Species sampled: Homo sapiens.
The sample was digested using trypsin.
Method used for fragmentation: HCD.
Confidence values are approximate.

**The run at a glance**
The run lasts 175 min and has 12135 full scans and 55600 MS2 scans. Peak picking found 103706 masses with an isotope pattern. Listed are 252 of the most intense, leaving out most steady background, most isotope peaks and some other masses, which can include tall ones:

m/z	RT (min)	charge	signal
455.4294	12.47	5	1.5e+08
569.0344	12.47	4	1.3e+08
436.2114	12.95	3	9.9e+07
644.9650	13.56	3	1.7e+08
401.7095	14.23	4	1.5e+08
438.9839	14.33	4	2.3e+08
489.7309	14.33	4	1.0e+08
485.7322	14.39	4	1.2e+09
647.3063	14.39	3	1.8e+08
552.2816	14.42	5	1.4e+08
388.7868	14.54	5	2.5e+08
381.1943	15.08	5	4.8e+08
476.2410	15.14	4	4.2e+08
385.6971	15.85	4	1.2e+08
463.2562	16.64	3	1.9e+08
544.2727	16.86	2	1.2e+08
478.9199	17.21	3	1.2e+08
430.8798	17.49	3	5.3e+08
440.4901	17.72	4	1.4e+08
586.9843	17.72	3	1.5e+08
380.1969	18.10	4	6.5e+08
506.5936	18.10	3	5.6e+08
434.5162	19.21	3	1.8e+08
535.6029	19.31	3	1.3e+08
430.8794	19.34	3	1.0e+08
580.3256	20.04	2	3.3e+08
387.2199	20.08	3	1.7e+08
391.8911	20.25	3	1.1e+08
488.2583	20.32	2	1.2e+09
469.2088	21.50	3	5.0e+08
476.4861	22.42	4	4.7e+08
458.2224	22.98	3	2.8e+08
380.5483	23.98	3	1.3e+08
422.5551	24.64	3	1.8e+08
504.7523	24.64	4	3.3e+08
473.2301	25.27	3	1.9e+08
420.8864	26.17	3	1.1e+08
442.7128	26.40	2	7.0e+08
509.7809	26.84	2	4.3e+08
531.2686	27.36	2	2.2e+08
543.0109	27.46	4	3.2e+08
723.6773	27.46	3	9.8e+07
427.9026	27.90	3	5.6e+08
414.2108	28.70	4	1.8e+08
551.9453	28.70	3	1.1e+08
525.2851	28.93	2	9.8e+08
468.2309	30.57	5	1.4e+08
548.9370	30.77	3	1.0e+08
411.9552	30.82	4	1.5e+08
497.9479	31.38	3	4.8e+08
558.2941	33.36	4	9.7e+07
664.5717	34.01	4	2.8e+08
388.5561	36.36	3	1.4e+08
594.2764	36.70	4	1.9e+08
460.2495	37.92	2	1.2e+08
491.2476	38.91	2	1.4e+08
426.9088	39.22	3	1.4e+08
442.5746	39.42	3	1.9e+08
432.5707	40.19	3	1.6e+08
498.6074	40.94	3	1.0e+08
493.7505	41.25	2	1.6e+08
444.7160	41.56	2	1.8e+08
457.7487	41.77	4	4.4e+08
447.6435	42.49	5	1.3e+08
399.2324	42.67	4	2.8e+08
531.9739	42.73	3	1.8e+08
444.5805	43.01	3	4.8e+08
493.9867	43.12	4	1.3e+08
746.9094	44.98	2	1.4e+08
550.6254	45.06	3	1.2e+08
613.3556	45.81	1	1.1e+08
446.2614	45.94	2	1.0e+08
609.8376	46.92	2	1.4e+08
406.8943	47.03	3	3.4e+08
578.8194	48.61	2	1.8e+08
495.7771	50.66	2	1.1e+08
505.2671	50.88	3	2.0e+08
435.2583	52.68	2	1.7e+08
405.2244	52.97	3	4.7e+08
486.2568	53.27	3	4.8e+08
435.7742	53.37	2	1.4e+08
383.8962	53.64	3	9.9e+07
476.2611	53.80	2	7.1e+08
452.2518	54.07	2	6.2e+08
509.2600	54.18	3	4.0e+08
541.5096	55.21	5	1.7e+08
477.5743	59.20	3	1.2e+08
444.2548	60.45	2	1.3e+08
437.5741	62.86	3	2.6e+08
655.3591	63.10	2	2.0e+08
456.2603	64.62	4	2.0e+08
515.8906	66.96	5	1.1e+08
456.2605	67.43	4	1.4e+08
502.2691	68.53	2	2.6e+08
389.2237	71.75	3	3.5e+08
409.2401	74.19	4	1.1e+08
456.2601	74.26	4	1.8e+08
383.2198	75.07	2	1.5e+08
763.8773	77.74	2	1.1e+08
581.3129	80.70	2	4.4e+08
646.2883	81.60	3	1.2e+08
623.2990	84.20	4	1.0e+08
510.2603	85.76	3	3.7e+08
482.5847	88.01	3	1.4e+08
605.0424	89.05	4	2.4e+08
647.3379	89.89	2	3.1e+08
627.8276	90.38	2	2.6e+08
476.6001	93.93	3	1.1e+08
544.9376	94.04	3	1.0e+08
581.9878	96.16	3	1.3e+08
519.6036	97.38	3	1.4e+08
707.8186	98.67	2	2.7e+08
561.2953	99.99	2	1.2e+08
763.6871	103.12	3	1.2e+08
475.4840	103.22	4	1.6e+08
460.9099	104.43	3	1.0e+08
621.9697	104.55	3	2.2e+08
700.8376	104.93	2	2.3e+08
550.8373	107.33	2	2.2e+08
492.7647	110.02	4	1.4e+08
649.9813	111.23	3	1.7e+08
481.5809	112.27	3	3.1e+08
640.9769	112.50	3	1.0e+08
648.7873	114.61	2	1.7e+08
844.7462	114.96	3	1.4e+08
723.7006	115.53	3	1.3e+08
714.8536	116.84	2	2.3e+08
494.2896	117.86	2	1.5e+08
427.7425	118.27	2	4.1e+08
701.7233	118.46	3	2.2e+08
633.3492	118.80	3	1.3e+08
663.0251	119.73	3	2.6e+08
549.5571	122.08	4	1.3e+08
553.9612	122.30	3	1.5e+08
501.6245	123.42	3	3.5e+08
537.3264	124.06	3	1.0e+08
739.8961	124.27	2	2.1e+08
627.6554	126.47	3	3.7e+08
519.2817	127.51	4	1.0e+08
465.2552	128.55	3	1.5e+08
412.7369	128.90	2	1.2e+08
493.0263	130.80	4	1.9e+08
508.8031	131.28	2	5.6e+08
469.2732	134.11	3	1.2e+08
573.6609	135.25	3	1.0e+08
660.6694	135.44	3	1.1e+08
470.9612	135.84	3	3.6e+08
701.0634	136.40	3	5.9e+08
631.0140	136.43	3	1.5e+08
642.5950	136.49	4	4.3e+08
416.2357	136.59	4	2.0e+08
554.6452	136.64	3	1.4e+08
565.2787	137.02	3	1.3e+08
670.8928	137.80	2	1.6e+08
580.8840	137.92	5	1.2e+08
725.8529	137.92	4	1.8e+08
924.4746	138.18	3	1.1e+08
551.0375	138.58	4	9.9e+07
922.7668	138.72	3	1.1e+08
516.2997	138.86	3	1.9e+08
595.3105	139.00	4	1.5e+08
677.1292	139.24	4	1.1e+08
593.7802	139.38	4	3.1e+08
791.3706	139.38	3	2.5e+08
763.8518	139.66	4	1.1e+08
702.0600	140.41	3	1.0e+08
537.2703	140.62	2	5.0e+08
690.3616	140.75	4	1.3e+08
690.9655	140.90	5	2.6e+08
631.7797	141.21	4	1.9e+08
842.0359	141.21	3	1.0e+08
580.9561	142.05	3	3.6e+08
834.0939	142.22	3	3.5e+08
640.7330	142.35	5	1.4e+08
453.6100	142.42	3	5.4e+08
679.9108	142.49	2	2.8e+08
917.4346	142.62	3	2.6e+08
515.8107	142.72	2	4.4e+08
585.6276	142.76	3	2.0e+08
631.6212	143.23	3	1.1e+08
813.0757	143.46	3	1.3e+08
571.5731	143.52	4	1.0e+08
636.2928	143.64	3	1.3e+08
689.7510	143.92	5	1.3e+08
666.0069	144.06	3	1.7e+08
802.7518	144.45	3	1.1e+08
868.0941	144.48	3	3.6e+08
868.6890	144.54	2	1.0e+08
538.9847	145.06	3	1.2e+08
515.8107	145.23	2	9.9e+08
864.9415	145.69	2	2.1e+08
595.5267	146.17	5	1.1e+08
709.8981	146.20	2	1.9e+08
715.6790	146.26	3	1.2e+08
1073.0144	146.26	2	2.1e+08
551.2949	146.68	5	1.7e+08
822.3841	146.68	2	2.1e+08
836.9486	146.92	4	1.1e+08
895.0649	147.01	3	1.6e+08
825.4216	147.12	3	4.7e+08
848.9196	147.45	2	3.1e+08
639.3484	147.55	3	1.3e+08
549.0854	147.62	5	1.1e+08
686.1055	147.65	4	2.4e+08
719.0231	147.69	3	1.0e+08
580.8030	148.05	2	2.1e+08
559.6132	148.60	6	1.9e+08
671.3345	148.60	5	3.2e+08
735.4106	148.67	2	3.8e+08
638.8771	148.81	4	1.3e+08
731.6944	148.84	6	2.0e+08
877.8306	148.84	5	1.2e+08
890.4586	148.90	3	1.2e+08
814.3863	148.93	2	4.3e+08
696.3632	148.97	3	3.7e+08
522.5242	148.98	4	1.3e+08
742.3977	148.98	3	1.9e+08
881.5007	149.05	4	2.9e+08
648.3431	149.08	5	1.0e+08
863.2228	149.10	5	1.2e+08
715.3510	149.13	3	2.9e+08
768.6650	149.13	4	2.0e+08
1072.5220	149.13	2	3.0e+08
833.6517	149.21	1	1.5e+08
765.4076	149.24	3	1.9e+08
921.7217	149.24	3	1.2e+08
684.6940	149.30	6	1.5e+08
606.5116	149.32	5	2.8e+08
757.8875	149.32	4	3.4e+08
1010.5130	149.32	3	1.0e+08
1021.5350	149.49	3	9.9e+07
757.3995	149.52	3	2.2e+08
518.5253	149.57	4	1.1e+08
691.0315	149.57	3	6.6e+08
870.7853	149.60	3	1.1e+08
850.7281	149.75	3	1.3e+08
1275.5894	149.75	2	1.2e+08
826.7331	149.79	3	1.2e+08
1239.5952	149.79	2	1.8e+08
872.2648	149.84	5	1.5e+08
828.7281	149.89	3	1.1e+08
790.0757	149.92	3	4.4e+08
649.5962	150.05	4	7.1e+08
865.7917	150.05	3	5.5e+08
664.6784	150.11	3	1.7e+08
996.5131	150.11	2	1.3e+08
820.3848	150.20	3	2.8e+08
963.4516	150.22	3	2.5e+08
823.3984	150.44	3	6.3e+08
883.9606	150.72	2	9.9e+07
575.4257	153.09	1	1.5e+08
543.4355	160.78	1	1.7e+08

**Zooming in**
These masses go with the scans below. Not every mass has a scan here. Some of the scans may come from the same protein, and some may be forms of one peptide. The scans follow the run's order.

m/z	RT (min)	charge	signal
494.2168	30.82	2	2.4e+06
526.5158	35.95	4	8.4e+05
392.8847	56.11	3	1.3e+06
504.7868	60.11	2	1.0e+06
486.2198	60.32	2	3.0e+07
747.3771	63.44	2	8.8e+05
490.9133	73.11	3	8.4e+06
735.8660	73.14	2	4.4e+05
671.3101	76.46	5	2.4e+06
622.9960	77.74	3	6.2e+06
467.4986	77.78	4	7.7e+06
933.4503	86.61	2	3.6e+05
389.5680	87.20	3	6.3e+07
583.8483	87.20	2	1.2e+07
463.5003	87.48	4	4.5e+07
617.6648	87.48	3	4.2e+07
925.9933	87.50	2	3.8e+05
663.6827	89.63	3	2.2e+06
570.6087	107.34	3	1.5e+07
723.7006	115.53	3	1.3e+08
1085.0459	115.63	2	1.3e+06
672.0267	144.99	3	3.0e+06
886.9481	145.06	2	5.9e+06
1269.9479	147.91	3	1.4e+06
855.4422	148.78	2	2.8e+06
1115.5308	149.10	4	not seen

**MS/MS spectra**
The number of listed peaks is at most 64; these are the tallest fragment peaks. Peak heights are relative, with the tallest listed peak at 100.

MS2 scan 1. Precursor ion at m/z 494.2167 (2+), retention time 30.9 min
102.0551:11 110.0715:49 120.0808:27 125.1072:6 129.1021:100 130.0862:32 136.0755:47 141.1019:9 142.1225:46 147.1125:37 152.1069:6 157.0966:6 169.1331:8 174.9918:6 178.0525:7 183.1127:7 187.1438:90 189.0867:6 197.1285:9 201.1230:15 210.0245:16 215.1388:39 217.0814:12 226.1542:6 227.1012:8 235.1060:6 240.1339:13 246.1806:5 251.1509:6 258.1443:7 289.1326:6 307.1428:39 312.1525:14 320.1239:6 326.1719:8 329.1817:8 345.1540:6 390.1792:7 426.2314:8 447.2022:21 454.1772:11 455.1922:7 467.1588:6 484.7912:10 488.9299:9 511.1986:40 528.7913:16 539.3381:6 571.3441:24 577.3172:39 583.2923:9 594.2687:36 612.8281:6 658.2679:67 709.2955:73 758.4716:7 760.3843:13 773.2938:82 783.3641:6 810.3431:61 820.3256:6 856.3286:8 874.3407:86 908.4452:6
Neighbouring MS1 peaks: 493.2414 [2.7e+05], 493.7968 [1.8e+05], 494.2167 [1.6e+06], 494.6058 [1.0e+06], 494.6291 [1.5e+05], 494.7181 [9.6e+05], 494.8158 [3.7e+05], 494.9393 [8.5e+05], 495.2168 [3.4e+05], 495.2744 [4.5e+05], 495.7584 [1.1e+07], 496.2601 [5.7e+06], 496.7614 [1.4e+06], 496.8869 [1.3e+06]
Fragment matches:
147.1125	y_1+ +K
307.1428	y_2+ +C(cam)
454.1772	y_3+ +M(ox)
511.1986	y_4+ +G
658.2679	y_5+ +F
773.2938	y_6+ +D
874.3407	y_7+ +T
215.1388	b_2+ +IT
129.1021	y_1-H2O+
130.0862	y_1-NH3+
289.1326	y_2-H2O+
390.1792	y_3-CH4SO+
447.2022	y_4-CH4SO+
594.2687	y_5-CH4SO+
709.2955	y_6-CH4SO+
810.3431	y_7-CH4SO+
856.3286	y_7-H2O+
197.1285	b_2-H2O+
312.1525	b_3-H2O+
187.1438	a_2+
189.0867	internal TD-CO
217.0814	internal TD
320.1239	internal DFG
467.1588	internal DFGM(ox)
120.0808	imm F
Proposed peptide: ITDFGM(ox)C(cam)K
Conf.: 0.99

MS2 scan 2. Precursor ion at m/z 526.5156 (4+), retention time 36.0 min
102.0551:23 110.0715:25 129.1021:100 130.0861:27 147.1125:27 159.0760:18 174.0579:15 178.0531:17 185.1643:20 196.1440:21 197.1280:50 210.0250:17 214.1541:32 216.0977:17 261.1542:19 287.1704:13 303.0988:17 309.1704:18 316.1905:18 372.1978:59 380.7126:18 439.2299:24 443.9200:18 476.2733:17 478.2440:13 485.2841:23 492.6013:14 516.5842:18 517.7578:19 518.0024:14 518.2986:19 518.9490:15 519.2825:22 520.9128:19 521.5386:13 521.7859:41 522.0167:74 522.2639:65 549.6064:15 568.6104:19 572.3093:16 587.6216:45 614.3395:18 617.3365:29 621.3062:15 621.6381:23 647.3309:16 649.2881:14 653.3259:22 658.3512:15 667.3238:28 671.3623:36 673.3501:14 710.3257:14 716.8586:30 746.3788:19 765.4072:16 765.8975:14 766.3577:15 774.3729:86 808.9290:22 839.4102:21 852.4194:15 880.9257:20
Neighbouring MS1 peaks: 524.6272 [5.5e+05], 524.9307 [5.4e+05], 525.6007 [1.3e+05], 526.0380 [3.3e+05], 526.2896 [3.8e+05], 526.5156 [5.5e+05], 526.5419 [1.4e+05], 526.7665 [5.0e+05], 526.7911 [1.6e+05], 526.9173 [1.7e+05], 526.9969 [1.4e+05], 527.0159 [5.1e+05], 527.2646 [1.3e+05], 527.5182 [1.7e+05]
Fragment matches:
147.1125	y_1+ +K
261.1542	y_2+ +N
617.3365	y_5+ +AER
309.1704	y_5++
746.3788	y_6+ +E
667.3238	y_11++
716.8586	y_12++ +V
478.2440	y_12+++
774.3729	y_13++ +D
516.5842	y_13+++
549.6064	y_14+++ +V
852.4194	y_15++ +G
568.6104	y_15+++
880.9257	y_16++ +G
587.6216	y_16+++
621.3062	y_17+++ +T
129.1021	y_1-H2O+
130.0861	y_1-NH3+
439.2299	b_5-H2O+
653.3259	b_7-H2O+
214.1541	a_2+
522.0167	precursor-H2O++++
522.2639	precursor-NH3++++
159.0760	internal TG
216.0977	internal TGG
102.0551	imm E
621.6381	y_17+++ iso1
Proposed peptide: QLTGGVDVERNSTEAERNK
Conf.: 0.99

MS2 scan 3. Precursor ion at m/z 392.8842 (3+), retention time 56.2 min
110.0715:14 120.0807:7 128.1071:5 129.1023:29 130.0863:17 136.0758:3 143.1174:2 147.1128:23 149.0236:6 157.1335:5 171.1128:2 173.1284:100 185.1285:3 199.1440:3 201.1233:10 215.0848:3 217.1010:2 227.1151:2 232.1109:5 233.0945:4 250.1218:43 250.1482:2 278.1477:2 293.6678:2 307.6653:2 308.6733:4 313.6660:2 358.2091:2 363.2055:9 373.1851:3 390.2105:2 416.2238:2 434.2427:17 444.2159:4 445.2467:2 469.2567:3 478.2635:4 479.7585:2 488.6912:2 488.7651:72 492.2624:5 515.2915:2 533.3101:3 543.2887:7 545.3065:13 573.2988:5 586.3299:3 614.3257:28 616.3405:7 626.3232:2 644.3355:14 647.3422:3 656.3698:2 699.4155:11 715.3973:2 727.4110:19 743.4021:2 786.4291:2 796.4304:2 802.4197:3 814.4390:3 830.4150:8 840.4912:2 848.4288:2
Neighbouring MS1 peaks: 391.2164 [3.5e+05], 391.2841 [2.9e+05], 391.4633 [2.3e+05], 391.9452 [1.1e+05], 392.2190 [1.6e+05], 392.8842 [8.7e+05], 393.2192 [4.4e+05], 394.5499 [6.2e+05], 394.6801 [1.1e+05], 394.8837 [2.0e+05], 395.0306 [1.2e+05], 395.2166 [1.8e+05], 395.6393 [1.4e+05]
Fragment matches:
147.1128	y_1+ +K
250.1218	y_2+ +C
363.2055	y_3+ +I
434.2427	y_4+ +A
533.3101	y_5+ +V
445.2467	y_8++ +REA
488.7651	y_9++ +S
545.3065	y_10++ +L
201.1233	b_2+ +SL
573.2988	b_5+ +SRE
644.3355	b_6+ +A
743.4021	b_7+ +V
814.4390	b_8+ +A
129.1023	y_1-H2O+
130.0863	y_1-NH3+
232.1109	y_2-H2O+
233.0945	y_2-NH3+
479.7585	y_9-H2O++
278.1477	b_5-H2O++
626.3232	b_6-H2O+
313.6660	b_6-H2O++
796.4304	b_8-H2O+
173.1284	a_2+
616.3405	a_6+
143.1174	internal AV-CO
157.1335	internal AI-CO
171.1128	internal AV
185.1285	internal AI
217.1010	internal IC
373.1851	internal SRE
444.2159	internal SREA
Proposed peptide: SLSREAVAICK
Conf.: 0.99

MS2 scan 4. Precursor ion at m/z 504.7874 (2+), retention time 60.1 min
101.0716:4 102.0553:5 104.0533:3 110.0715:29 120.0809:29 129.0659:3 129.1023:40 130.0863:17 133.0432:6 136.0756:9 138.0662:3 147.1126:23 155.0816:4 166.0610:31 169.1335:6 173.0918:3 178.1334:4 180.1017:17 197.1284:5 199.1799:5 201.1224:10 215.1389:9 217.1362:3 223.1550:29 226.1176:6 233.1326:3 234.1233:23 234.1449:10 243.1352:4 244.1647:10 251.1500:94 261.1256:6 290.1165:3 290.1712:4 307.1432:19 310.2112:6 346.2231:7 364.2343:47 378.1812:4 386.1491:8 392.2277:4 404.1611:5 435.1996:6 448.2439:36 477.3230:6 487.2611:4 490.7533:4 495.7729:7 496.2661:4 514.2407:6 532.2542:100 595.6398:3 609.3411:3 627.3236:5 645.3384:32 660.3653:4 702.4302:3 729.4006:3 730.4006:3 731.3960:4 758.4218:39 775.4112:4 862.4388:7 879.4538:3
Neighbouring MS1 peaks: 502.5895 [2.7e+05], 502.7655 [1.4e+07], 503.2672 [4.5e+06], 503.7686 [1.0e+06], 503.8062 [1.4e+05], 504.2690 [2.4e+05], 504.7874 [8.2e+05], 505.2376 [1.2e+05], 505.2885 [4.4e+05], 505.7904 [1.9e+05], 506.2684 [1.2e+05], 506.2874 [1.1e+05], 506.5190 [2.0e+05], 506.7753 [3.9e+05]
Fragment matches:
147.1126	y_1+ +K
307.1432	y_2+ +C(cam)
378.1812	y_3+ +A
435.1996	y_4+ +G
532.2542	y_5+ +P
645.3384	y_6+ +L
758.4218	y_7+ +L
448.2439	y_8++ +H
251.1500	b_2+ +LH
364.2343	b_3+ +L
477.3230	b_4+ +L
702.4302	b_7+ +PGA
129.1023	y_1-H2O+
130.0863	y_1-NH3+
290.1165	y_2-NH3+
346.2231	b_3-H2O+
223.1550	a_2+
101.0716	internal GA-CO
129.0659	internal GA
155.0816	internal PG
226.1176	internal PGA
386.1491	internal PGAC(cam)
110.0715	imm H
133.0432	imm C(cam)
Proposed peptide: LHLLPGAC(cam)K
Conf.: 0.99

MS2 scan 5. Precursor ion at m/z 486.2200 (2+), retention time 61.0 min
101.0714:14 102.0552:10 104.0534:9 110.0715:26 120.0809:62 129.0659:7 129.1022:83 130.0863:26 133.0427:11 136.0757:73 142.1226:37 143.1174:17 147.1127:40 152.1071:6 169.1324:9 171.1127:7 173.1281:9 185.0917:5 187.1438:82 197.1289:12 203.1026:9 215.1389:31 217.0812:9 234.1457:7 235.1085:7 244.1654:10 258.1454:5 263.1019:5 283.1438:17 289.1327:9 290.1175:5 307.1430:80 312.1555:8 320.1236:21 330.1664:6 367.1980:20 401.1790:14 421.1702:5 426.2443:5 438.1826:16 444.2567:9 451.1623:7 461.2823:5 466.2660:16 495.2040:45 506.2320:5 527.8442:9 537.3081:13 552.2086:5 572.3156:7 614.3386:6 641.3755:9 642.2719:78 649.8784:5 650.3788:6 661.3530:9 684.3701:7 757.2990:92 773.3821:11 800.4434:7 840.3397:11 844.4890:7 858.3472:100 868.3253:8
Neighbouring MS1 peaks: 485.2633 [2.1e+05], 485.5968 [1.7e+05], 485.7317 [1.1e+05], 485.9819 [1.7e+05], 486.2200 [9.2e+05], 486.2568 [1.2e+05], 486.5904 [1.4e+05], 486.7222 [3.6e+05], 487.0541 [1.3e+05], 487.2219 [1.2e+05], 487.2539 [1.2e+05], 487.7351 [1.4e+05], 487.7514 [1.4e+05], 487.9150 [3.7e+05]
Relative to scan 1, this peptide measures about 15.99 Da lighter. The peaks in common include scan 1's b_2+, y_1+ and y_2+. Shifted by that mass: scan 1's y_3+ to 438.1826, y_4+ to 495.2040, y_5+ to 642.2719, y_6+ to 757.2990, y_7+ to 858.3472.
Fragment matches:
147.1127	y_1+ +K
307.1430	y_2+ +C(cam)
438.1826	y_3+ +M
495.2040	y_4+ +G
642.2719	y_5+ +F
757.2990	y_6+ +D
858.3472	y_7+ +T
215.1389	b_2+ +IT
330.1664	b_3+ +D
129.1022	y_1-H2O+
130.0863	y_1-NH3+
289.1327	y_2-H2O+
290.1175	y_2-NH3+
840.3397	y_7-H2O+
197.1289	b_2-H2O+
312.1555	b_3-H2O+
187.1438	a_2+
217.0812	internal TD
235.1085	internal DF-CO
263.1019	internal DF
320.1236	internal DFG
421.1702	internal TDFG
451.1623	internal DFGM
104.0534	imm M
120.0809	imm F
133.0427	imm C(cam)
Proposed peptide: ITDFGMC(cam)K
Conf.: 0.99

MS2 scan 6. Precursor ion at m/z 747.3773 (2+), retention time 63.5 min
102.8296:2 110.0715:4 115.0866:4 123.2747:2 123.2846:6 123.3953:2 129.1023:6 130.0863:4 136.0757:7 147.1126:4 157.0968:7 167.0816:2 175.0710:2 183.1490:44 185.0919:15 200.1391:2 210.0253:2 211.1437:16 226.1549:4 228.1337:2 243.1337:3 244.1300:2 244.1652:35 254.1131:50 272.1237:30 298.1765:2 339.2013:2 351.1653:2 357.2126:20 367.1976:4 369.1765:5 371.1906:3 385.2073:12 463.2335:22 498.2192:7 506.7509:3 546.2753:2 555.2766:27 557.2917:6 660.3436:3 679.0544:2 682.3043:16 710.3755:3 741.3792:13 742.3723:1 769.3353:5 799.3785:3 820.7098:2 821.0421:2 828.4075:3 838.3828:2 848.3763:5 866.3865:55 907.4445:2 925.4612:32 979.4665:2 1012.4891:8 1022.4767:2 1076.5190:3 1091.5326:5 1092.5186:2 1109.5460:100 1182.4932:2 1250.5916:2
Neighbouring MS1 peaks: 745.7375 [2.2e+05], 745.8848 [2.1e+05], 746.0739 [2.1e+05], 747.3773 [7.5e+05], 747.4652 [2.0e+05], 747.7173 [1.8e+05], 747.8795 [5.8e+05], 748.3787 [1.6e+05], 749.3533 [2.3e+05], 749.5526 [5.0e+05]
Fragment matches:
147.1126	y_1+ +K
244.1652	y_2+ +P
557.2917	y_5+ +PTD
741.3792	y_7+ +PS
371.1906	y_7++
828.4075	y_8+ +S
925.4612	y_9+ +P
463.2335	y_9++
1012.4891	y_10+ +S
506.7509	y_10++
1109.5460	y_11+ +P
555.2766	y_11++
660.3436	y_13++ +PI
175.0710	b_2+ +SS
272.1237	b_3+ +P
385.2073	b_4+ +I
1250.5916	b_13+
129.1023	y_1-H2O+
130.0863	y_1-NH3+
226.1549	y_2-H2O+
907.4445	y_9-H2O+
1091.5326	y_11-H2O+
1092.5186	y_11-NH3+
546.2753	y_11-H2O++
254.1131	b_3-H2O+
367.1976	b_4-H2O+
244.1300	a_3+
357.2126	a_4+
157.0968	internal SP-CO
167.0816	internal SP-H2O
183.1490	internal PI-CO
185.0919	internal SP
211.1437	internal PI
298.1765	internal SPI
369.1765	internal PSPS
498.2192	internal PSPTD
Proposed peptide: SSPIPSPSPSPTDPK
Conf.: 0.99

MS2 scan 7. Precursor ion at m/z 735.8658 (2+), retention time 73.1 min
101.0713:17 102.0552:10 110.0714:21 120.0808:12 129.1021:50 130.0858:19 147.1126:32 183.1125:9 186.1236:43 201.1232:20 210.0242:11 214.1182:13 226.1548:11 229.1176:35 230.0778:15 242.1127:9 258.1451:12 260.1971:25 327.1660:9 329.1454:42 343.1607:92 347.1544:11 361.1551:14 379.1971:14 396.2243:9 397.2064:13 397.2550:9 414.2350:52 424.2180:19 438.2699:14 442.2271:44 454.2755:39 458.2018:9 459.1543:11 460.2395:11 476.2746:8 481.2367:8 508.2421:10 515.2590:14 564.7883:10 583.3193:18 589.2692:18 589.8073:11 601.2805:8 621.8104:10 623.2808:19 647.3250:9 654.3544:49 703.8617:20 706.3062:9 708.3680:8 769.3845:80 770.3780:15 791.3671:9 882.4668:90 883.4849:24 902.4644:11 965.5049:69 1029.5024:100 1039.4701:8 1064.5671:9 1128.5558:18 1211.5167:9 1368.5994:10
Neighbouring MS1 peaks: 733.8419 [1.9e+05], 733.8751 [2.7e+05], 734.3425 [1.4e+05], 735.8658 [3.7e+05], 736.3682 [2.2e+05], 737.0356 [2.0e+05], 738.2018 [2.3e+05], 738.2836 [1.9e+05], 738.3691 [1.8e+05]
Fragment matches:
147.1126	y_1+ +K
260.1971	y_2+ +I
397.2550	y_3+ +H
454.2755	y_4+ +G
583.3193	y_5+ +E
654.3544	y_6+ +A
769.3845	y_7+ +D
882.4668	y_8+ +L
1029.5024	y_9+ +M(ox)
515.2590	y_9++
564.7883	y_10++ +V
621.8104	y_11++ +N
229.1176	b_2+ +LD
343.1607	b_3+ +N
442.2271	b_4+ +V
589.2692	b_5+ +M(ox)
129.1021	y_1-H2O+
130.0858	y_1-NH3+
965.5049	y_9-CH4SO+
1064.5671	y_10-CH4SO+
589.8073	y_11-CH4SO++
424.2180	b_4-H2O+
201.1232	a_2+
414.2350	a_4+
703.8617	precursor-CH4SO++
186.1236	internal NV-CO
214.1182	internal NV
230.0778	internal DN
329.1454	internal DNV
361.1551	internal NVM(ox)
102.0552	imm E
110.0714	imm H
Proposed peptide: LDNVM(ox)LDAEGHIK
Conf.: 0.99

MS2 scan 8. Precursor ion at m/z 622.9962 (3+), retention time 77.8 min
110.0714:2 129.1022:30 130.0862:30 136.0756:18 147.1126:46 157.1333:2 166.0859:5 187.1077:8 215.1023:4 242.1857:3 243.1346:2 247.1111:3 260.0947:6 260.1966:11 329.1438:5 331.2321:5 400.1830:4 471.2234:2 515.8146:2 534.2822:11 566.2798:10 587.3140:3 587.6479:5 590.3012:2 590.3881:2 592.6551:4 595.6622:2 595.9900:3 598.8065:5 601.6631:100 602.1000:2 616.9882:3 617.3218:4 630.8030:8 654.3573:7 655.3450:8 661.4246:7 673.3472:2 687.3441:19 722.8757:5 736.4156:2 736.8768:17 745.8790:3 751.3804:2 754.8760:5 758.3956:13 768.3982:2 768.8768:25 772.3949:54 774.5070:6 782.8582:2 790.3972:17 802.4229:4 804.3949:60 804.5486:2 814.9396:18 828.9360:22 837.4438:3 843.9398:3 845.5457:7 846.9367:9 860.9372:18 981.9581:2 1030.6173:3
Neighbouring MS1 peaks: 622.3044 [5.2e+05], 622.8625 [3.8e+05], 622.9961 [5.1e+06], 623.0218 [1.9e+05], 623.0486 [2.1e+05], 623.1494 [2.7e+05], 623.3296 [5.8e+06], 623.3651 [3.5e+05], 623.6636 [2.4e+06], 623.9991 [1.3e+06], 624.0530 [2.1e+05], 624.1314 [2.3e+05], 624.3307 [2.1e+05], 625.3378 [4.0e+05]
Fragment matches:
147.1126	y_1+ +K
260.1966	y_2+ +I
331.2321	y_3+ +A
654.3573	y_11++
247.1111	b_2+ +VM(ox)
566.2798	b_10++
630.8030	b_11++ +E
687.3441	b_12++ +L
768.8768	b_13++ +Y
804.3949	b_14++ +A
860.9372	b_15++ +I
129.1022	y_1-H2O+
130.0862	y_1-NH3+
242.1857	y_2-H2O+
745.8790	y_13-NH3++
802.4229	y_14-NH3++
601.6631	precursor-CH4SO+++
616.9882	precursor-H2O+++
617.3218	precursor-NH3+++
136.0756	imm Y
Proposed peptide: VM(ox)LAERRGSDELYAIK
Conf.: 0.99

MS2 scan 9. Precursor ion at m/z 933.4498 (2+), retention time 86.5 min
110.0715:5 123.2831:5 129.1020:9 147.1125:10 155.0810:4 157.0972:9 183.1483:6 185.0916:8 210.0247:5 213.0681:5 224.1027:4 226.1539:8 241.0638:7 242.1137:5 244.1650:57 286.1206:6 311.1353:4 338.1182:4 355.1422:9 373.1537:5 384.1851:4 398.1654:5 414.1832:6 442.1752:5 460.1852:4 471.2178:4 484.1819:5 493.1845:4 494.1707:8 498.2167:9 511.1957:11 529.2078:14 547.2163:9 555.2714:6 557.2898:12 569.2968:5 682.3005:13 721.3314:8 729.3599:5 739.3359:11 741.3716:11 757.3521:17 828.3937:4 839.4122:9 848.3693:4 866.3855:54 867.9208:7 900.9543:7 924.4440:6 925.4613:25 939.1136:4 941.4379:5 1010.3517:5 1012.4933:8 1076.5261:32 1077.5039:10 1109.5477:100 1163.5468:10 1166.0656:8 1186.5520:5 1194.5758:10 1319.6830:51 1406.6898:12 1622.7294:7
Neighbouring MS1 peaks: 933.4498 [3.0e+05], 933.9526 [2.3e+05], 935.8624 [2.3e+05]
Compared with scan 6, this peptide measures about 372.14 Da heavier. The peaks in common include that scan's y_1+, y_2+, y_5+, y_7+, y_9+, y_10+, y_11+ and y_11++. Moved by the same mass: that scan's b_2+ to 547.2163 (b_6+ here), b_4+ to 757.3521 (b_8+ here), b_13+ to 1622.7294 (b_17+ here).
Fragment matches:
147.1125	y_1+ +K
244.1650	y_2+ +P
557.2898	y_5+ +PTD
741.3716	y_7+ +PS
925.4613	y_9+ +PS
1012.4933	y_10+ +S
1109.5477	y_11+ +P
555.2714	y_11++
1319.6830	y_13+ +PI
839.4122	y_17++
867.9208	y_18++ +G
286.1206	b_3+ +MGP
373.1537	b_4+ +S
460.1852	b_5+ +S
547.2163	b_6+ +S
757.3521	b_8+ +PI
941.4379	b_10+ +PS
1622.7294	b_17+
129.1020	y_1-H2O+
226.1539	y_2-H2O+
355.1422	b_4-H2O+
442.1752	b_5-H2O+
529.2078	b_6-H2O+
739.3359	b_8-H2O+
729.3599	a_8+
924.4440	precursor-H2O++
155.0810	internal GP
157.0972	internal PS-CO
185.0916	internal PS
224.1027	internal GPS-H2O
242.1137	internal GPS
498.2167	internal PSPTD
Proposed peptide: MGPSSSPIPSPSPSPTDPK
Conf.: 0.99

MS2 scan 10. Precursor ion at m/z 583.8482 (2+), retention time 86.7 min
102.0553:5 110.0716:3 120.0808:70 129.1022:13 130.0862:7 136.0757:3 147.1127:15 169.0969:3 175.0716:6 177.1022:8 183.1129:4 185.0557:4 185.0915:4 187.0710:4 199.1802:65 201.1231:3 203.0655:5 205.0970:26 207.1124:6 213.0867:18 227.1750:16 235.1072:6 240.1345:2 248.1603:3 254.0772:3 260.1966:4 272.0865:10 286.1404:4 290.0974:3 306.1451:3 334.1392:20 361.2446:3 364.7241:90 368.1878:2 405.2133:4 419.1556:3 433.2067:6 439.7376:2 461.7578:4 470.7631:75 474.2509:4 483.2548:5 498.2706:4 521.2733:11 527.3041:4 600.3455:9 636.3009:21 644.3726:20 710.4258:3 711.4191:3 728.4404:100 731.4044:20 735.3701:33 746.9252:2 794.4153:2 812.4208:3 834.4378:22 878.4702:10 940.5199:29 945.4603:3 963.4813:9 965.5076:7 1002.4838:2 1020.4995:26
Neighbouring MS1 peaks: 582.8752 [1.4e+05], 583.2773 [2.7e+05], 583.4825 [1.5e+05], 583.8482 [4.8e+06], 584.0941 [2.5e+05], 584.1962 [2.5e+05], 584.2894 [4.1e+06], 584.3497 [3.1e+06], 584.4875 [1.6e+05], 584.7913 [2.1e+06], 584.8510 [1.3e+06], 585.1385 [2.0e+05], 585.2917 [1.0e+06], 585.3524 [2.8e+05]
Fragment matches:
147.1127	y_1+ +K
248.1603	y_2+ +T
361.2446	y_3+ +L
728.4404	y_6+ +PRN
364.7241	y_6++
940.5199	y_8+ +PD
470.7631	y_8++
527.3041	y_9++ +I
227.1750	b_2+ +LI
129.1022	y_1-H2O+
130.0862	y_1-NH3+
710.4258	y_6-H2O+
711.4191	y_6-NH3+
461.7578	y_8-H2O++
199.1802	a_2+
185.0915	internal PD-CO
213.0867	internal PD
Proposed peptide: LIPDPRNLTK
Conf.: 0.99

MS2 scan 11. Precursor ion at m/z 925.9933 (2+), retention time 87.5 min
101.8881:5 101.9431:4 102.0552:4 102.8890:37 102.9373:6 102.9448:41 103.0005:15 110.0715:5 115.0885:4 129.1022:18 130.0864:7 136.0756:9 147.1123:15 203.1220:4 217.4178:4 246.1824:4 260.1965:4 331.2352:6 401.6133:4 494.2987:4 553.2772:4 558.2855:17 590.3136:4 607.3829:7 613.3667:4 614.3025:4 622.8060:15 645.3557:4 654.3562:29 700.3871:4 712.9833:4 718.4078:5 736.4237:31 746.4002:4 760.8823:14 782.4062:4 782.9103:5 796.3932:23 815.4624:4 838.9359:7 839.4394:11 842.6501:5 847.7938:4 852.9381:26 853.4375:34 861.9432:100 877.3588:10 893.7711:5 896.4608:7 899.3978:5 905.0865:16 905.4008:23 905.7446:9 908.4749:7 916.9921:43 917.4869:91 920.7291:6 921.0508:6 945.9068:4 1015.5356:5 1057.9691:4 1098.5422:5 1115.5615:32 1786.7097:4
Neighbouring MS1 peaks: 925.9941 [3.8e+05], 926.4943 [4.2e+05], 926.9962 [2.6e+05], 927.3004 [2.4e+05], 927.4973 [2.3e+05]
Compared with scan 8, this peptide measures about 15.99 Da lighter. Recurring here: scan 8's y_1+, y_2+, y_3+ and y_11++. Shifted by that mass, divided by the ion's charge: scan 8's b_10++ to 558.2855, b_11++ to 622.8060, b_13++ to 760.8823, b_14++ to 796.3932, b_15++ to 852.9381.
Fragment matches:
147.1123	y_1+ +K
260.1965	y_2+ +I
331.2352	y_3+ +A
494.2987	y_4+ +Y
607.3829	y_5+ +L
736.4237	y_6+ +E
654.3562	y_11++
700.3871	b_6+
1115.5615	b_10+
558.2855	b_10++
622.8060	b_11++ +E
760.8823	b_13++ +LY
796.3932	b_14++ +A
852.9381	b_15++ +I
129.1022	y_1-H2O+
130.0864	y_1-NH3+
718.4078	y_6-H2O+
645.3557	y_11-H2O++
1098.5422	b_10-NH3+
614.3025	b_11-NH3++
203.1220	a_2+
916.9921	precursor-H2O++
917.4869	precursor-NH3++
102.0552	imm E
136.0756	imm Y
853.4375	b_15++ iso1
Proposed peptide: VMLAERRGSDELYAIK
Conf.: 0.99

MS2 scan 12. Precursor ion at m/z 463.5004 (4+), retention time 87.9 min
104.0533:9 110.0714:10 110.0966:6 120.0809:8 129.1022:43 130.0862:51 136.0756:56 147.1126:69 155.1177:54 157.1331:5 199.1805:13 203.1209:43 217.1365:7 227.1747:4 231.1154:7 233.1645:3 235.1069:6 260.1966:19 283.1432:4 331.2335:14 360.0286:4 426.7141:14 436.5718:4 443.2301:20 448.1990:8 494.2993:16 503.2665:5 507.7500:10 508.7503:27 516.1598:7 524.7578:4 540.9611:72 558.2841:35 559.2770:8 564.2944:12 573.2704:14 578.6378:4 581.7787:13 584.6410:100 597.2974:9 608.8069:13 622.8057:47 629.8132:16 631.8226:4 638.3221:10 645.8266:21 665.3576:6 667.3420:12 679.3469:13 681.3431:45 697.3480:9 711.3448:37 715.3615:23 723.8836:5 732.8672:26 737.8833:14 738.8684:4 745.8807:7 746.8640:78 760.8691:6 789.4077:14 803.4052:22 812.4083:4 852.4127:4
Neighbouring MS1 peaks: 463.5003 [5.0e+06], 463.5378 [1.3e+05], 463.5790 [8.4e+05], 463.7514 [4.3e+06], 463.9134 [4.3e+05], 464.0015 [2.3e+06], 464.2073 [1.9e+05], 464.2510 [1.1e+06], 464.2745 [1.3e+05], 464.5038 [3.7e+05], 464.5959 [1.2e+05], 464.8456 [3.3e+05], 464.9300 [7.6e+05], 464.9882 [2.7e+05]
Same neutral mass as scan 11, in a different charge state and at about the same time. Shared peaks include that scan's b_10++, b_11++, y_1+, y_2+, y_3+ and y_4+.
Fragment matches:
147.1126	y_1+ +K
260.1966	y_2+ +I
331.2335	y_3+ +A
494.2993	y_4+ +Y
436.5718	y_11+++
503.2665	y_13+++ +AE
540.9611	y_14+++ +L
584.6410	y_15+++ +M
231.1154	b_2+ +VM
558.2841	b_10++
622.8057	b_11++ +E
679.3469	b_12++ +L
129.1022	y_1-H2O+
130.0862	y_1-NH3+
745.8807	y_13-NH3++
203.1209	a_2+
235.1069	internal YA
104.0533	imm M
136.0756	imm Y
Proposed peptide: VMLAERRGSDELYAIK
Conf.: 0.99

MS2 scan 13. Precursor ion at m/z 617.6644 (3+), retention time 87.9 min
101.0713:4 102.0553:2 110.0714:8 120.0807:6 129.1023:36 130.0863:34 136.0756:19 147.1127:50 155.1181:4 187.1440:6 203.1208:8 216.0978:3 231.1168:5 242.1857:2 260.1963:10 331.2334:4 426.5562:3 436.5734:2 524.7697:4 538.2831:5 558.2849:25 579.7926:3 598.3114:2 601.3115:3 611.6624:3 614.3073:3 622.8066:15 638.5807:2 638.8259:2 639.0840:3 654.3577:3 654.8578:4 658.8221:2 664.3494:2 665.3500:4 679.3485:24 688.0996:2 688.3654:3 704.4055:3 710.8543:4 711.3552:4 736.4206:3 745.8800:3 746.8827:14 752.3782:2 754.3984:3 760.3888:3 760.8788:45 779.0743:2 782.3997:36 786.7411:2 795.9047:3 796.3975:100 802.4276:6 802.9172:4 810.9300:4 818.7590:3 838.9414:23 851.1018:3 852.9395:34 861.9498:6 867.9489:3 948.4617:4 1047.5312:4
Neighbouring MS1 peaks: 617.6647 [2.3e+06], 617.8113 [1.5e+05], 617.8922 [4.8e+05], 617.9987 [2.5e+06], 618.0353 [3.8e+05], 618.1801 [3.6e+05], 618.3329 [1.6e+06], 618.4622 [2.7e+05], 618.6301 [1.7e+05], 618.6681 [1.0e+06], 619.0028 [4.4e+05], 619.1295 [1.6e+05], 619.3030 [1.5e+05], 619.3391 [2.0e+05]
The same neutral mass as scan 11, at another charge and at about the same time. The peaks in common include scan 11's b_13++, b_14++, b_15++, y_1+, y_2+, y_3+, y_6+ and y_11++.
Fragment matches:
147.1127	y_1+ +K
260.1963	y_2+ +I
331.2334	y_3+ +A
736.4206	y_6+ +ELY
654.3577	y_11++
754.3984	y_13++ +AE
810.9300	y_14++ +L
231.1168	b_2+ +VM
558.2849	b_10++
622.8066	b_11++ +E
679.3485	b_12++ +L
760.8788	b_13++ +Y
796.3975	b_14++ +A
852.9395	b_15++ +I
129.1023	y_1-H2O+
130.0863	y_1-NH3+
242.1857	y_2-H2O+
745.8800	y_13-NH3++
802.4276	y_14-NH3++
867.9489	y_15-NH3++
203.1208	a_2+
611.6624	precursor-H2O+++
102.0553	imm E
136.0756	imm Y
654.8578	y_11++ iso1
Proposed peptide: VMLAERRGSDELYAIK
Conf.: 0.99

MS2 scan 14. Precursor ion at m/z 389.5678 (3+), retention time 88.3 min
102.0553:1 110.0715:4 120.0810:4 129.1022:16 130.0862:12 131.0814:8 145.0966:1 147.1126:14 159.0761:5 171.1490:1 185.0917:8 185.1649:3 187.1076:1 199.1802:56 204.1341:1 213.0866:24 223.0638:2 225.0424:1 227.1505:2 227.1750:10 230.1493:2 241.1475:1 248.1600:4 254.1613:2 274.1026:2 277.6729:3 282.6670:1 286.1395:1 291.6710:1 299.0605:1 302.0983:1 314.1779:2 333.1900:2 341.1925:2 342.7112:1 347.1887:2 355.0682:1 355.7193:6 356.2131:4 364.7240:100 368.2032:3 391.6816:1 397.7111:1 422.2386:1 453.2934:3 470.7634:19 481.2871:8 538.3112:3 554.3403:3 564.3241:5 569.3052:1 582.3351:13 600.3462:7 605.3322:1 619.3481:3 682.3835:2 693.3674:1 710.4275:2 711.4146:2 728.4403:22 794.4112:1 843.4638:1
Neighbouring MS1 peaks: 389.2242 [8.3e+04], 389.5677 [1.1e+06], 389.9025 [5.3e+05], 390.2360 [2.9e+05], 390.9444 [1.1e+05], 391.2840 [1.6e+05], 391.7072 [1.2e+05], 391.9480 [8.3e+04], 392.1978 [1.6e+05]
Same neutral mass as scan 10, in a different charge state, but 2 min later. The peaks in common include that scan's b_2+, y_1+, y_2+, y_6+, y_6++ and y_8++.
Fragment matches:
147.1126	y_1+ +K
248.1600	y_2+ +T
728.4403	y_6+
364.7240	y_6++
843.4638	y_7+ +D
422.2386	y_7++
470.7634	y_8++ +P
314.1779	y_8+++
227.1750	b_2+ +LI
129.1022	y_1-H2O+
130.0862	y_1-NH3+
230.1493	y_2-H2O+
710.4275	y_6-H2O+
711.4146	y_6-NH3+
355.7193	y_6-H2O++
356.2131	y_6-NH3++
199.1802	a_2+
185.0917	internal PD-CO
213.0866	internal PD
254.1613	internal PR
368.2032	internal PRN
481.2871	internal PRNL
582.3351	internal PRNLT
693.3674	internal PDPRNL
Proposed peptide: LIPDPRNLTK
Conf.: 0.99

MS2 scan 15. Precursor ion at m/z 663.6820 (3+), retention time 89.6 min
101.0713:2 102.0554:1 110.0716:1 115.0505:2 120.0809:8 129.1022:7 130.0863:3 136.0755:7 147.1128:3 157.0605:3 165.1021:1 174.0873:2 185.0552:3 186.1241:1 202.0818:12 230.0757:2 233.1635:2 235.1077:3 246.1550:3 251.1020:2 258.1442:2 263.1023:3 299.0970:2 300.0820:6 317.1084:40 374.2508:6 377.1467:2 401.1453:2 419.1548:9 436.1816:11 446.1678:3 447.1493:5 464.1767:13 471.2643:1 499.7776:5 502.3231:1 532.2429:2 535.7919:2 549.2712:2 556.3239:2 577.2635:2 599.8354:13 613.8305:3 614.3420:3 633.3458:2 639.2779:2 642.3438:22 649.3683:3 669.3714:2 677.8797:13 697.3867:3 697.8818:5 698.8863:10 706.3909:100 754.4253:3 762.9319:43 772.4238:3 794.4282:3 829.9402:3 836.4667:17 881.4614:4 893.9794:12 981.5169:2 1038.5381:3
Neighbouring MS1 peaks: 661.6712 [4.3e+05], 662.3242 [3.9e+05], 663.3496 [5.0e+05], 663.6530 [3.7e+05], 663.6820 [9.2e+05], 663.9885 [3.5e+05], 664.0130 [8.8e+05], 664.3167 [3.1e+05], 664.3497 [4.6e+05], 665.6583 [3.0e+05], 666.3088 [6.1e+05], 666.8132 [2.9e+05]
Fragment matches:
147.1128	y_1+ +K
374.2508	y_3+ +AR
471.2643	y_9++
499.7776	y_10++ +G
556.3239	y_11++ +L
599.8354	y_12++ +S
649.3683	y_13++ +V
677.8797	y_14++ +G
706.3909	y_15++ +G
762.9319	y_16++ +I
836.4667	y_17++ +F
893.9794	y_18++ +D
202.0818	b_2+ +SN
317.1084	b_3+ +D
464.1767	b_4+ +F
577.2635	b_5+ +I
129.1022	y_1-H2O+
130.0863	y_1-NH3+
981.5169	y_10-NH3+
669.3714	y_14-NH3++
697.3867	y_15-H2O++
697.8818	y_15-NH3++
754.4253	y_16-NH3++
185.0552	b_2-NH3+
299.0970	b_3-H2O+
300.0820	b_3-NH3+
446.1678	b_4-H2O+
447.1493	b_4-NH3+
174.0873	a_2+
436.1816	a_4+
115.0505	internal GG
230.0757	internal ND
235.1077	internal DF-CO
258.1442	internal SLG
263.1023	internal DF
377.1467	internal NDF
102.0554	imm E
120.0809	imm F
Proposed peptide: SNDFIGGVSLGPGARGEARK isolated at M+1
Conf.: 0.99

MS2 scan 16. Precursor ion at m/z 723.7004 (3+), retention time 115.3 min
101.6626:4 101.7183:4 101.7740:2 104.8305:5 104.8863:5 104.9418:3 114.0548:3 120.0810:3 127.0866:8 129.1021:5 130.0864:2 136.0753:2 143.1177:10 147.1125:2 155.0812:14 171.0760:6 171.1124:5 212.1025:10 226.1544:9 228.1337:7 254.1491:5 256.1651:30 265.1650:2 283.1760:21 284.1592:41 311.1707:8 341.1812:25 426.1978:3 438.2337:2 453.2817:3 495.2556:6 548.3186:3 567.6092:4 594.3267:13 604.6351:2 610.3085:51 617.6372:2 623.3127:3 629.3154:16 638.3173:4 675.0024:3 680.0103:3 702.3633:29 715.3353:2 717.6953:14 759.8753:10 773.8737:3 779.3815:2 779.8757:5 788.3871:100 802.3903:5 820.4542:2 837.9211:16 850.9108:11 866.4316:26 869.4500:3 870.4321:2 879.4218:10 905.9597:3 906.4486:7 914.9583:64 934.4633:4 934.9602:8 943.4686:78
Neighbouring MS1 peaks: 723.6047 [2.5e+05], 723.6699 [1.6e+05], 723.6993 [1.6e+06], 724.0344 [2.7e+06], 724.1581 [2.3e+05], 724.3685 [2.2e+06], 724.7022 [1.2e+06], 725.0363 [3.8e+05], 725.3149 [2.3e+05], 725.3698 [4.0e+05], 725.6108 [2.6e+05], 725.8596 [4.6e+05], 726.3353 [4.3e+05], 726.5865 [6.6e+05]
Fragment matches:
147.1125	y_1+ +K
610.3085	y_4+ +FC(cam)R
820.4542	y_6+ +PL
702.3633	y_12++
759.8753	y_13++ +D
788.3871	y_14++ +G
837.9211	y_15++ +V
866.4316	y_16++ +G
914.9583	y_17++ +P
943.4686	y_18++ +G
629.3154	y_18+++
114.0548	b_1+ +(ac)-A
171.0760	b_2+ +G
284.1592	b_3+ +L
341.1812	b_4+ +G
438.2337	b_5+ +P
495.2556	b_6+ +G
594.3267	b_7+ +V
129.1021	y_1-H2O+
130.0864	y_1-NH3+
779.3815	y_14-H2O++
779.8757	y_14-NH3++
905.9597	y_17-H2O++
906.4486	y_17-NH3++
934.4633	y_18-H2O++
934.9602	y_18-NH3++
715.3353	b_16-NH3++
256.1651	a_3+
717.6953	precursor-H2O+++
127.0866	internal GP-CO
143.1177	internal GL-CO
155.0812	internal GP
171.1124	internal GL
212.1025	internal GPG
228.1337	internal GLG
254.1491	internal PGV
311.1707	internal GPGV
426.1978	internal PGVGD
120.0810	imm F
Proposed peptide: (ac)-AGLGPGVGDSEGGPRPLFC(cam)RK
Conf.: 0.99

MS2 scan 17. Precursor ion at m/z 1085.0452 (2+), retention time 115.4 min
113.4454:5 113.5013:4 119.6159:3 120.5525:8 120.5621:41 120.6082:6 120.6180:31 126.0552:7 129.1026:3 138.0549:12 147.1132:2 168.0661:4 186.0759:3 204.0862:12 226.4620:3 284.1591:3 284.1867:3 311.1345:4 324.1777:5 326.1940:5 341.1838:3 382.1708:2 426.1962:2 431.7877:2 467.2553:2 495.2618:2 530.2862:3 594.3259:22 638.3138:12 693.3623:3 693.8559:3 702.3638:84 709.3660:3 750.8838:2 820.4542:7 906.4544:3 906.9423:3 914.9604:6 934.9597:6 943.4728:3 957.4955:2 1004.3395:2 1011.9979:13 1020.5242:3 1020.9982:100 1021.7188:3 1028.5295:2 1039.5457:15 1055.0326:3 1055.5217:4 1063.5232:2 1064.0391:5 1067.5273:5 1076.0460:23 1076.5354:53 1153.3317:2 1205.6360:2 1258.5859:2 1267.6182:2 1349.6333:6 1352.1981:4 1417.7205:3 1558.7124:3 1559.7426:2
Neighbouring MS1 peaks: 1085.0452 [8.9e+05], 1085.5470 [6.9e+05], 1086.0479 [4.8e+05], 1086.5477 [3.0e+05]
Same neutral mass as scan 16, in a different charge state and at about the same time. Recurring here: scan 16's b_4+, b_6+, b_7+, y_1+, y_6+, y_12++, y_17++ and y_18++.
Fragment matches:
147.1132	y_1+ +K
820.4542	y_6+
702.3638	y_12++
914.9604	y_17++
943.4728	y_18++ +G
1028.5295	y_20++ +GL
284.1591	b_3+ +(ac)-AGL
341.1838	b_4+ +G
495.2618	b_6+ +PG
594.3259	b_7+ +V
1349.6333	b_15+
1011.9979	b_20++
129.1026	y_1-H2O+
693.3623	y_12-H2O++
693.8559	y_12-NH3++
750.8838	y_13-H2O++
906.4544	y_17-NH3++
934.9597	y_18-NH3++
1076.0460	precursor-H2O++
1076.5354	precursor-NH3++
426.1962	internal PGVGD
Proposed peptide: (ac)-AGLGPGVGDSEGGPRPLFC(cam)RK
Conf.: 0.90

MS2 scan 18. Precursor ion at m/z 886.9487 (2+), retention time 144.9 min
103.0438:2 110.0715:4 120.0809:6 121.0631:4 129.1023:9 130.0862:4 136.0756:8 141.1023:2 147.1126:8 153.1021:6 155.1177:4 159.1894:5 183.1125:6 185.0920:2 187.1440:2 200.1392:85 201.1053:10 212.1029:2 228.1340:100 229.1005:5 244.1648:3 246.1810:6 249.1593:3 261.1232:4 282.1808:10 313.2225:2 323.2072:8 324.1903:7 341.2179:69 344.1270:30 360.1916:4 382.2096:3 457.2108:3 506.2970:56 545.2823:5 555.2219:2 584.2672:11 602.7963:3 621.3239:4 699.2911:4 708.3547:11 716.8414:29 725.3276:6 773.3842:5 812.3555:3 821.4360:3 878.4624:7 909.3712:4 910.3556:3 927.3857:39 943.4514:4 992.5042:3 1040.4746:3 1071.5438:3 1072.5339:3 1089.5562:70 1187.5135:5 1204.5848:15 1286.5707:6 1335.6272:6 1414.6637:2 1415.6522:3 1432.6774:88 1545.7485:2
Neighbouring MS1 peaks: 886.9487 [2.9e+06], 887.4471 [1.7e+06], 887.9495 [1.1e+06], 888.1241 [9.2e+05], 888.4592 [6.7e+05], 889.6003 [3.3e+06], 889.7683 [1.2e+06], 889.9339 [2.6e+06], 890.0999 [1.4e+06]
Fragment matches:
147.1126	y_1+ +K
246.1810	y_2+ +V
506.2970	y_4+ +PY
621.3239	y_5+ +D
708.3547	y_6+ +S
821.4360	y_7+ +L
878.4624	y_8+ +G
992.5042	y_9+ +N
1089.5562	y_10+ +P
545.2823	y_10++
1204.5848	y_11+ +D
602.7963	y_11++
1335.6272	y_12+ +M
1432.6774	y_13+ +P
716.8414	y_13++
1545.7485	y_14+ +I
773.3842	y_14++
228.1340	b_2+ +NL
341.2179	b_3+ +I
129.1023	y_1-H2O+
130.0862	y_1-NH3+
1071.5438	y_10-H2O+
1072.5339	y_10-NH3+
1414.6637	y_13-H2O+
1415.6522	y_13-NH3+
323.2072	b_3-H2O+
324.1903	b_3-NH3+
200.1392	a_2+
313.2225	a_3+
201.1053	internal PM-CO
212.1029	internal PN
229.1005	internal PM
261.1232	internal PY
344.1270	internal PMD
360.1916	internal PYV
382.2096	internal PNGL
457.2108	internal IPMD
555.2219	internal PMDPN
584.2672	internal PNGLSD
136.0756	imm Y
Proposed peptide: NLIPMDPNGLSDPYVK
Conf.: 0.99

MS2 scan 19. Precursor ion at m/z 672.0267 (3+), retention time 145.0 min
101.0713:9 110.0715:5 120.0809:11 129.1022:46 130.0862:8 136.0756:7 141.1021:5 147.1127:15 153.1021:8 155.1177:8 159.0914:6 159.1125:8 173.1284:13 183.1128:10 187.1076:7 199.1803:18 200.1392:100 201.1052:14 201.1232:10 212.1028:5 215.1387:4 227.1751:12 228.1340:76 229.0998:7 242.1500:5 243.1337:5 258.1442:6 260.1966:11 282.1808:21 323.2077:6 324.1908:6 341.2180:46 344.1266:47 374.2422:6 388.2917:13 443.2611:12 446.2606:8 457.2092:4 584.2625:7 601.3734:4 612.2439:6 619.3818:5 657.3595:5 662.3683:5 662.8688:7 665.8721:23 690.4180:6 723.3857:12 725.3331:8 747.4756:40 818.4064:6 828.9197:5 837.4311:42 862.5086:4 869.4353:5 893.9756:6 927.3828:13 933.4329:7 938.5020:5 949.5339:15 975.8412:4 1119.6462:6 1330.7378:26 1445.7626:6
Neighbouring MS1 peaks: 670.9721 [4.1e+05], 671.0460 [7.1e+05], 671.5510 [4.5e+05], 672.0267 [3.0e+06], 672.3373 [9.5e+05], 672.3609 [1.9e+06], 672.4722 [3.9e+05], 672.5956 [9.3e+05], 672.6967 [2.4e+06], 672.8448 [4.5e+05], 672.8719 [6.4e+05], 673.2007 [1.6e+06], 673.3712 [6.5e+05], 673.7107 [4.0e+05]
Against scan 18, this peptide measures about 241.18 Da heavier. Recurring here: that scan's b_2+, b_3+ and y_1+. Moved by the same mass: that scan's y_4+ to 747.4756 (y_6+ here), y_5+ to 862.5086 (y_7+ here), y_6+ to 949.5339 (y_8+ here), y_8+ to 1119.6462 (y_10+ here), y_10+ to 1330.7378 (y_12+ here).
Fragment matches:
147.1127	y_1+ +K
260.1966	y_2+ +L
388.2917	y_3+ +K
747.4756	y_6+ +PYV
374.2422	y_6++
862.5086	y_7+ +D
949.5339	y_8+ +S
1119.6462	y_10+ +GL
1330.7378	y_12+ +PN
665.8721	y_12++
1445.7626	y_13+ +D
723.3857	y_13++
837.4311	y_15++ +PM
893.9756	y_16++ +I
228.1340	b_2+ +NL
341.2180	b_3+ +I
129.1022	y_1-H2O+
130.0862	y_1-NH3+
657.3595	y_12-NH3++
828.9197	y_15-NH3++
323.2077	b_3-H2O+
324.1908	b_3-NH3+
869.4353	b_16-NH3++
200.1392	a_2+
173.1284	internal LS-CO
183.1128	internal LS-H2O
199.1803	internal LI-CO
201.1052	internal PM-CO
201.1232	internal LS
212.1028	internal PN
227.1751	internal LI
229.0998	internal PM
258.1442	internal GLS
344.1266	internal PMD
457.2092	internal IPMD
601.3734	internal PYVKL
612.2439	internal PMDPNG
136.0756	imm Y
Proposed peptide: NLIPMDPNGLSDPYVKLK
Conf.: 0.99

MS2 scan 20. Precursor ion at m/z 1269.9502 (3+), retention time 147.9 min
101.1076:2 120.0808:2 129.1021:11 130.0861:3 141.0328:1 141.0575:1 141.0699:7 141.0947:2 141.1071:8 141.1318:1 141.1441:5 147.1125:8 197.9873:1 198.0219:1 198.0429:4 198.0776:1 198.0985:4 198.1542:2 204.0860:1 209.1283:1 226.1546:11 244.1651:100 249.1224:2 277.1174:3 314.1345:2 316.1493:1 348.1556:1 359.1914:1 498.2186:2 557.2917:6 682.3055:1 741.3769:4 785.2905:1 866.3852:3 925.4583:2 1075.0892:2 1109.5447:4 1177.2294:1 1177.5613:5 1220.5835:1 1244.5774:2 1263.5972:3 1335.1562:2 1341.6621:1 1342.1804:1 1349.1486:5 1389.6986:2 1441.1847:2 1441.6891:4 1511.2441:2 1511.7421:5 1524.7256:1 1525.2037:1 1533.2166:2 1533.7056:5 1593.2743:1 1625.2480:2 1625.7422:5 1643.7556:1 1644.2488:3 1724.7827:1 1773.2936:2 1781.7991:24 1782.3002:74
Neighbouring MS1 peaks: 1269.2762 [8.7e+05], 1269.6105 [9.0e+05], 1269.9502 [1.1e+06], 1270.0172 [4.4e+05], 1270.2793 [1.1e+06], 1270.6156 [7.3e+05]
Fragment matches:
147.1125	y_1+ +K
244.1651	y_2+ +P
359.1914	y_3+ +D
557.2917	y_5+ +PT
741.3769	y_7+ +PS
925.4583	y_9+ +PS
1109.5447	y_11+ +PS
277.1174	b_2+ +FE
348.1556	b_3+ +A
785.2905	b_6+ +C(cam)NY
1349.1486	b_23++
1441.1847	b_25++ +PS
1533.2166	b_27++ +PS
129.1021	y_1-H2O+
130.0861	y_1-NH3+
226.1546	y_2-H2O+
1389.6986	y_14-NH3+
1524.7256	b_27-NH3++
249.1224	a_2+
1263.5972	precursor-NH3+++
314.1345	internal PTD
498.2186	internal PSPTD
101.1076	imm K
120.0808	imm F
1441.6891	b_25++ iso1
1533.7056	b_27++ iso1
Proposed peptide: FEAC(cam)NYPLELYERVRMGPSSSPIPSPSPSPTDPK isolated at M+2
Conf.: 0.90

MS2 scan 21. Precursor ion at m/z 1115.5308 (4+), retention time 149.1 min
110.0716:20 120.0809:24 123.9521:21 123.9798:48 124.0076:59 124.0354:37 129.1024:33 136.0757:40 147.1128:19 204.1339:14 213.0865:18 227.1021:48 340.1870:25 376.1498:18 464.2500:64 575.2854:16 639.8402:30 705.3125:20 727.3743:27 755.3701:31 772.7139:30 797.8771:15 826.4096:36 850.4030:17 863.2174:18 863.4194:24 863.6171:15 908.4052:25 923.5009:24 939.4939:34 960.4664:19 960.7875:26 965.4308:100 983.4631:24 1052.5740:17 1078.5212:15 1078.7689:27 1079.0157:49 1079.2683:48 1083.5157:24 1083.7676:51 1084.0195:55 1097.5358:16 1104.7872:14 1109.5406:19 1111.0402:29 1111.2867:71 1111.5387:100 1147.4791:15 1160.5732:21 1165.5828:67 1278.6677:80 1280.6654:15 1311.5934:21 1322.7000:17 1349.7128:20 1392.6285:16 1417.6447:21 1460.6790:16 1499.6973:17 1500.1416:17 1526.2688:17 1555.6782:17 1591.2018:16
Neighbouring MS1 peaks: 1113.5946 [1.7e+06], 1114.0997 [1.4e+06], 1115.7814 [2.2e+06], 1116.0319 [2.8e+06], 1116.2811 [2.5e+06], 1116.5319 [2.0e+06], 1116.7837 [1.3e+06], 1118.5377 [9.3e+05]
Fragment matches:
147.1128	y_1+ +K
204.1339	y_2+ +G
464.2500	y_4+ +PY
755.3701	y_6+ +YQ
826.4096	y_7+ +A
939.4939	y_8+ +I
1052.5740	y_9+ +I
1278.6677	y_11+ +PE
639.8402	y_11++
1349.7128	y_12+ +A
1078.5212	y_19++
1079.0157	b_19++
1311.5934	b_23++
1417.6447	b_25++ +PD
129.1024	y_1-H2O+
575.2854	y_5-NH3+
1111.0402	precursor-H2O++++
1111.2867	precursor-NH3++++
340.1870	internal PEI
376.1498	internal PDY
120.0809	imm F
136.0757	imm Y
1111.5387	precursor-NH3++++ iso1
Proposed peptide: ITDFGMC(cam)KENVFPGTTTRTFC(cam)GTPDYIAPEIIAYQPYGK
Conf.: 0.90

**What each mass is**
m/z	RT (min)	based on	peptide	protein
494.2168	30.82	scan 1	ITDFGM(ox)C(cam)K	PRKCG
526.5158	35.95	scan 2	QLTGGVDVERNSTEAERNK	EIF4G3
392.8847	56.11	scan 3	SLSREAVAICK	PRKCG
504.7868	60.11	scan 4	LHLLPGAC(cam)K	DOC2A
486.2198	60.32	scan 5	ITDFGMC(cam)K	PRKCG
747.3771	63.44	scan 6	SSPIPSPSPSPTDPK	PRKCG
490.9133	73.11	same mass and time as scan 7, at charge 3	LDNVM(ox)LDAEGHIK	PRKCG
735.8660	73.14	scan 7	LDNVM(ox)LDAEGHIK	PRKCG
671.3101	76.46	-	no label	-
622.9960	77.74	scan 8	VM(ox)LAERRGSDELYAIK	PRKCG
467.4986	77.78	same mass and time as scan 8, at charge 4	VM(ox)LAERRGSDELYAIK	PRKCG
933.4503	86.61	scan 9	MGPSSSPIPSPSPSPTDPK	PRKCG
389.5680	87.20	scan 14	LIPDPRNLTK	PRKCG
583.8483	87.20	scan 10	LIPDPRNLTK	PRKCG
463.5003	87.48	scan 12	VMLAERRGSDELYAIK	PRKCG
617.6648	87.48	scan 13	VMLAERRGSDELYAIK	PRKCG
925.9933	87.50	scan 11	VMLAERRGSDELYAIK	PRKCG
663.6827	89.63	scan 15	SNDFIGGVSLGPGARGEARK isolated at M+1	DOC2A
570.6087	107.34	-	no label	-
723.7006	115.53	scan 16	(ac)-AGLGPGVGDSEGGPRPLFC(cam)RK	PRKCG
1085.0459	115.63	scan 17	(ac)-AGLGPGVGDSEGGPRPLFC(cam)RK	PRKCG
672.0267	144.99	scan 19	NLIPMDPNGLSDPYVKLK	PRKCG (or a close relative)
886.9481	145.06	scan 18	NLIPMDPNGLSDPYVK	PRKCG (or a close relative)
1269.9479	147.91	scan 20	FEAC(cam)NYPLELYERVRMGPSSSPIPSPSPSPTDPK isolated at M+2	PRKCG
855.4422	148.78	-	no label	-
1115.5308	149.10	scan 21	ITDFGMC(cam)KENVFPGTTTRTFC(cam)GTPDYIAPEIIAYQPYGK	PRKCG

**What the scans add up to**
- Scans 1, 3, 5, 6, 7, 8, 9, 10, 11, 12, 13, 14, 16, 17, 18, 19, 20 and 21: 12 peptides of Protein kinase C gamma type (PRKCG, P05129). These scans cover residues 2-22, 182-209, 302-335, 365-380, 483-534 and 577-587 of its 697 residues. 2 of the peptides could also come from a close relative.
- Scans 4 and 15: 2 peptides of Double C2-like domain-containing protein alpha (DOC2A, Q14183). These scans cover residues 131-139 and 348-367 of its 400 residues.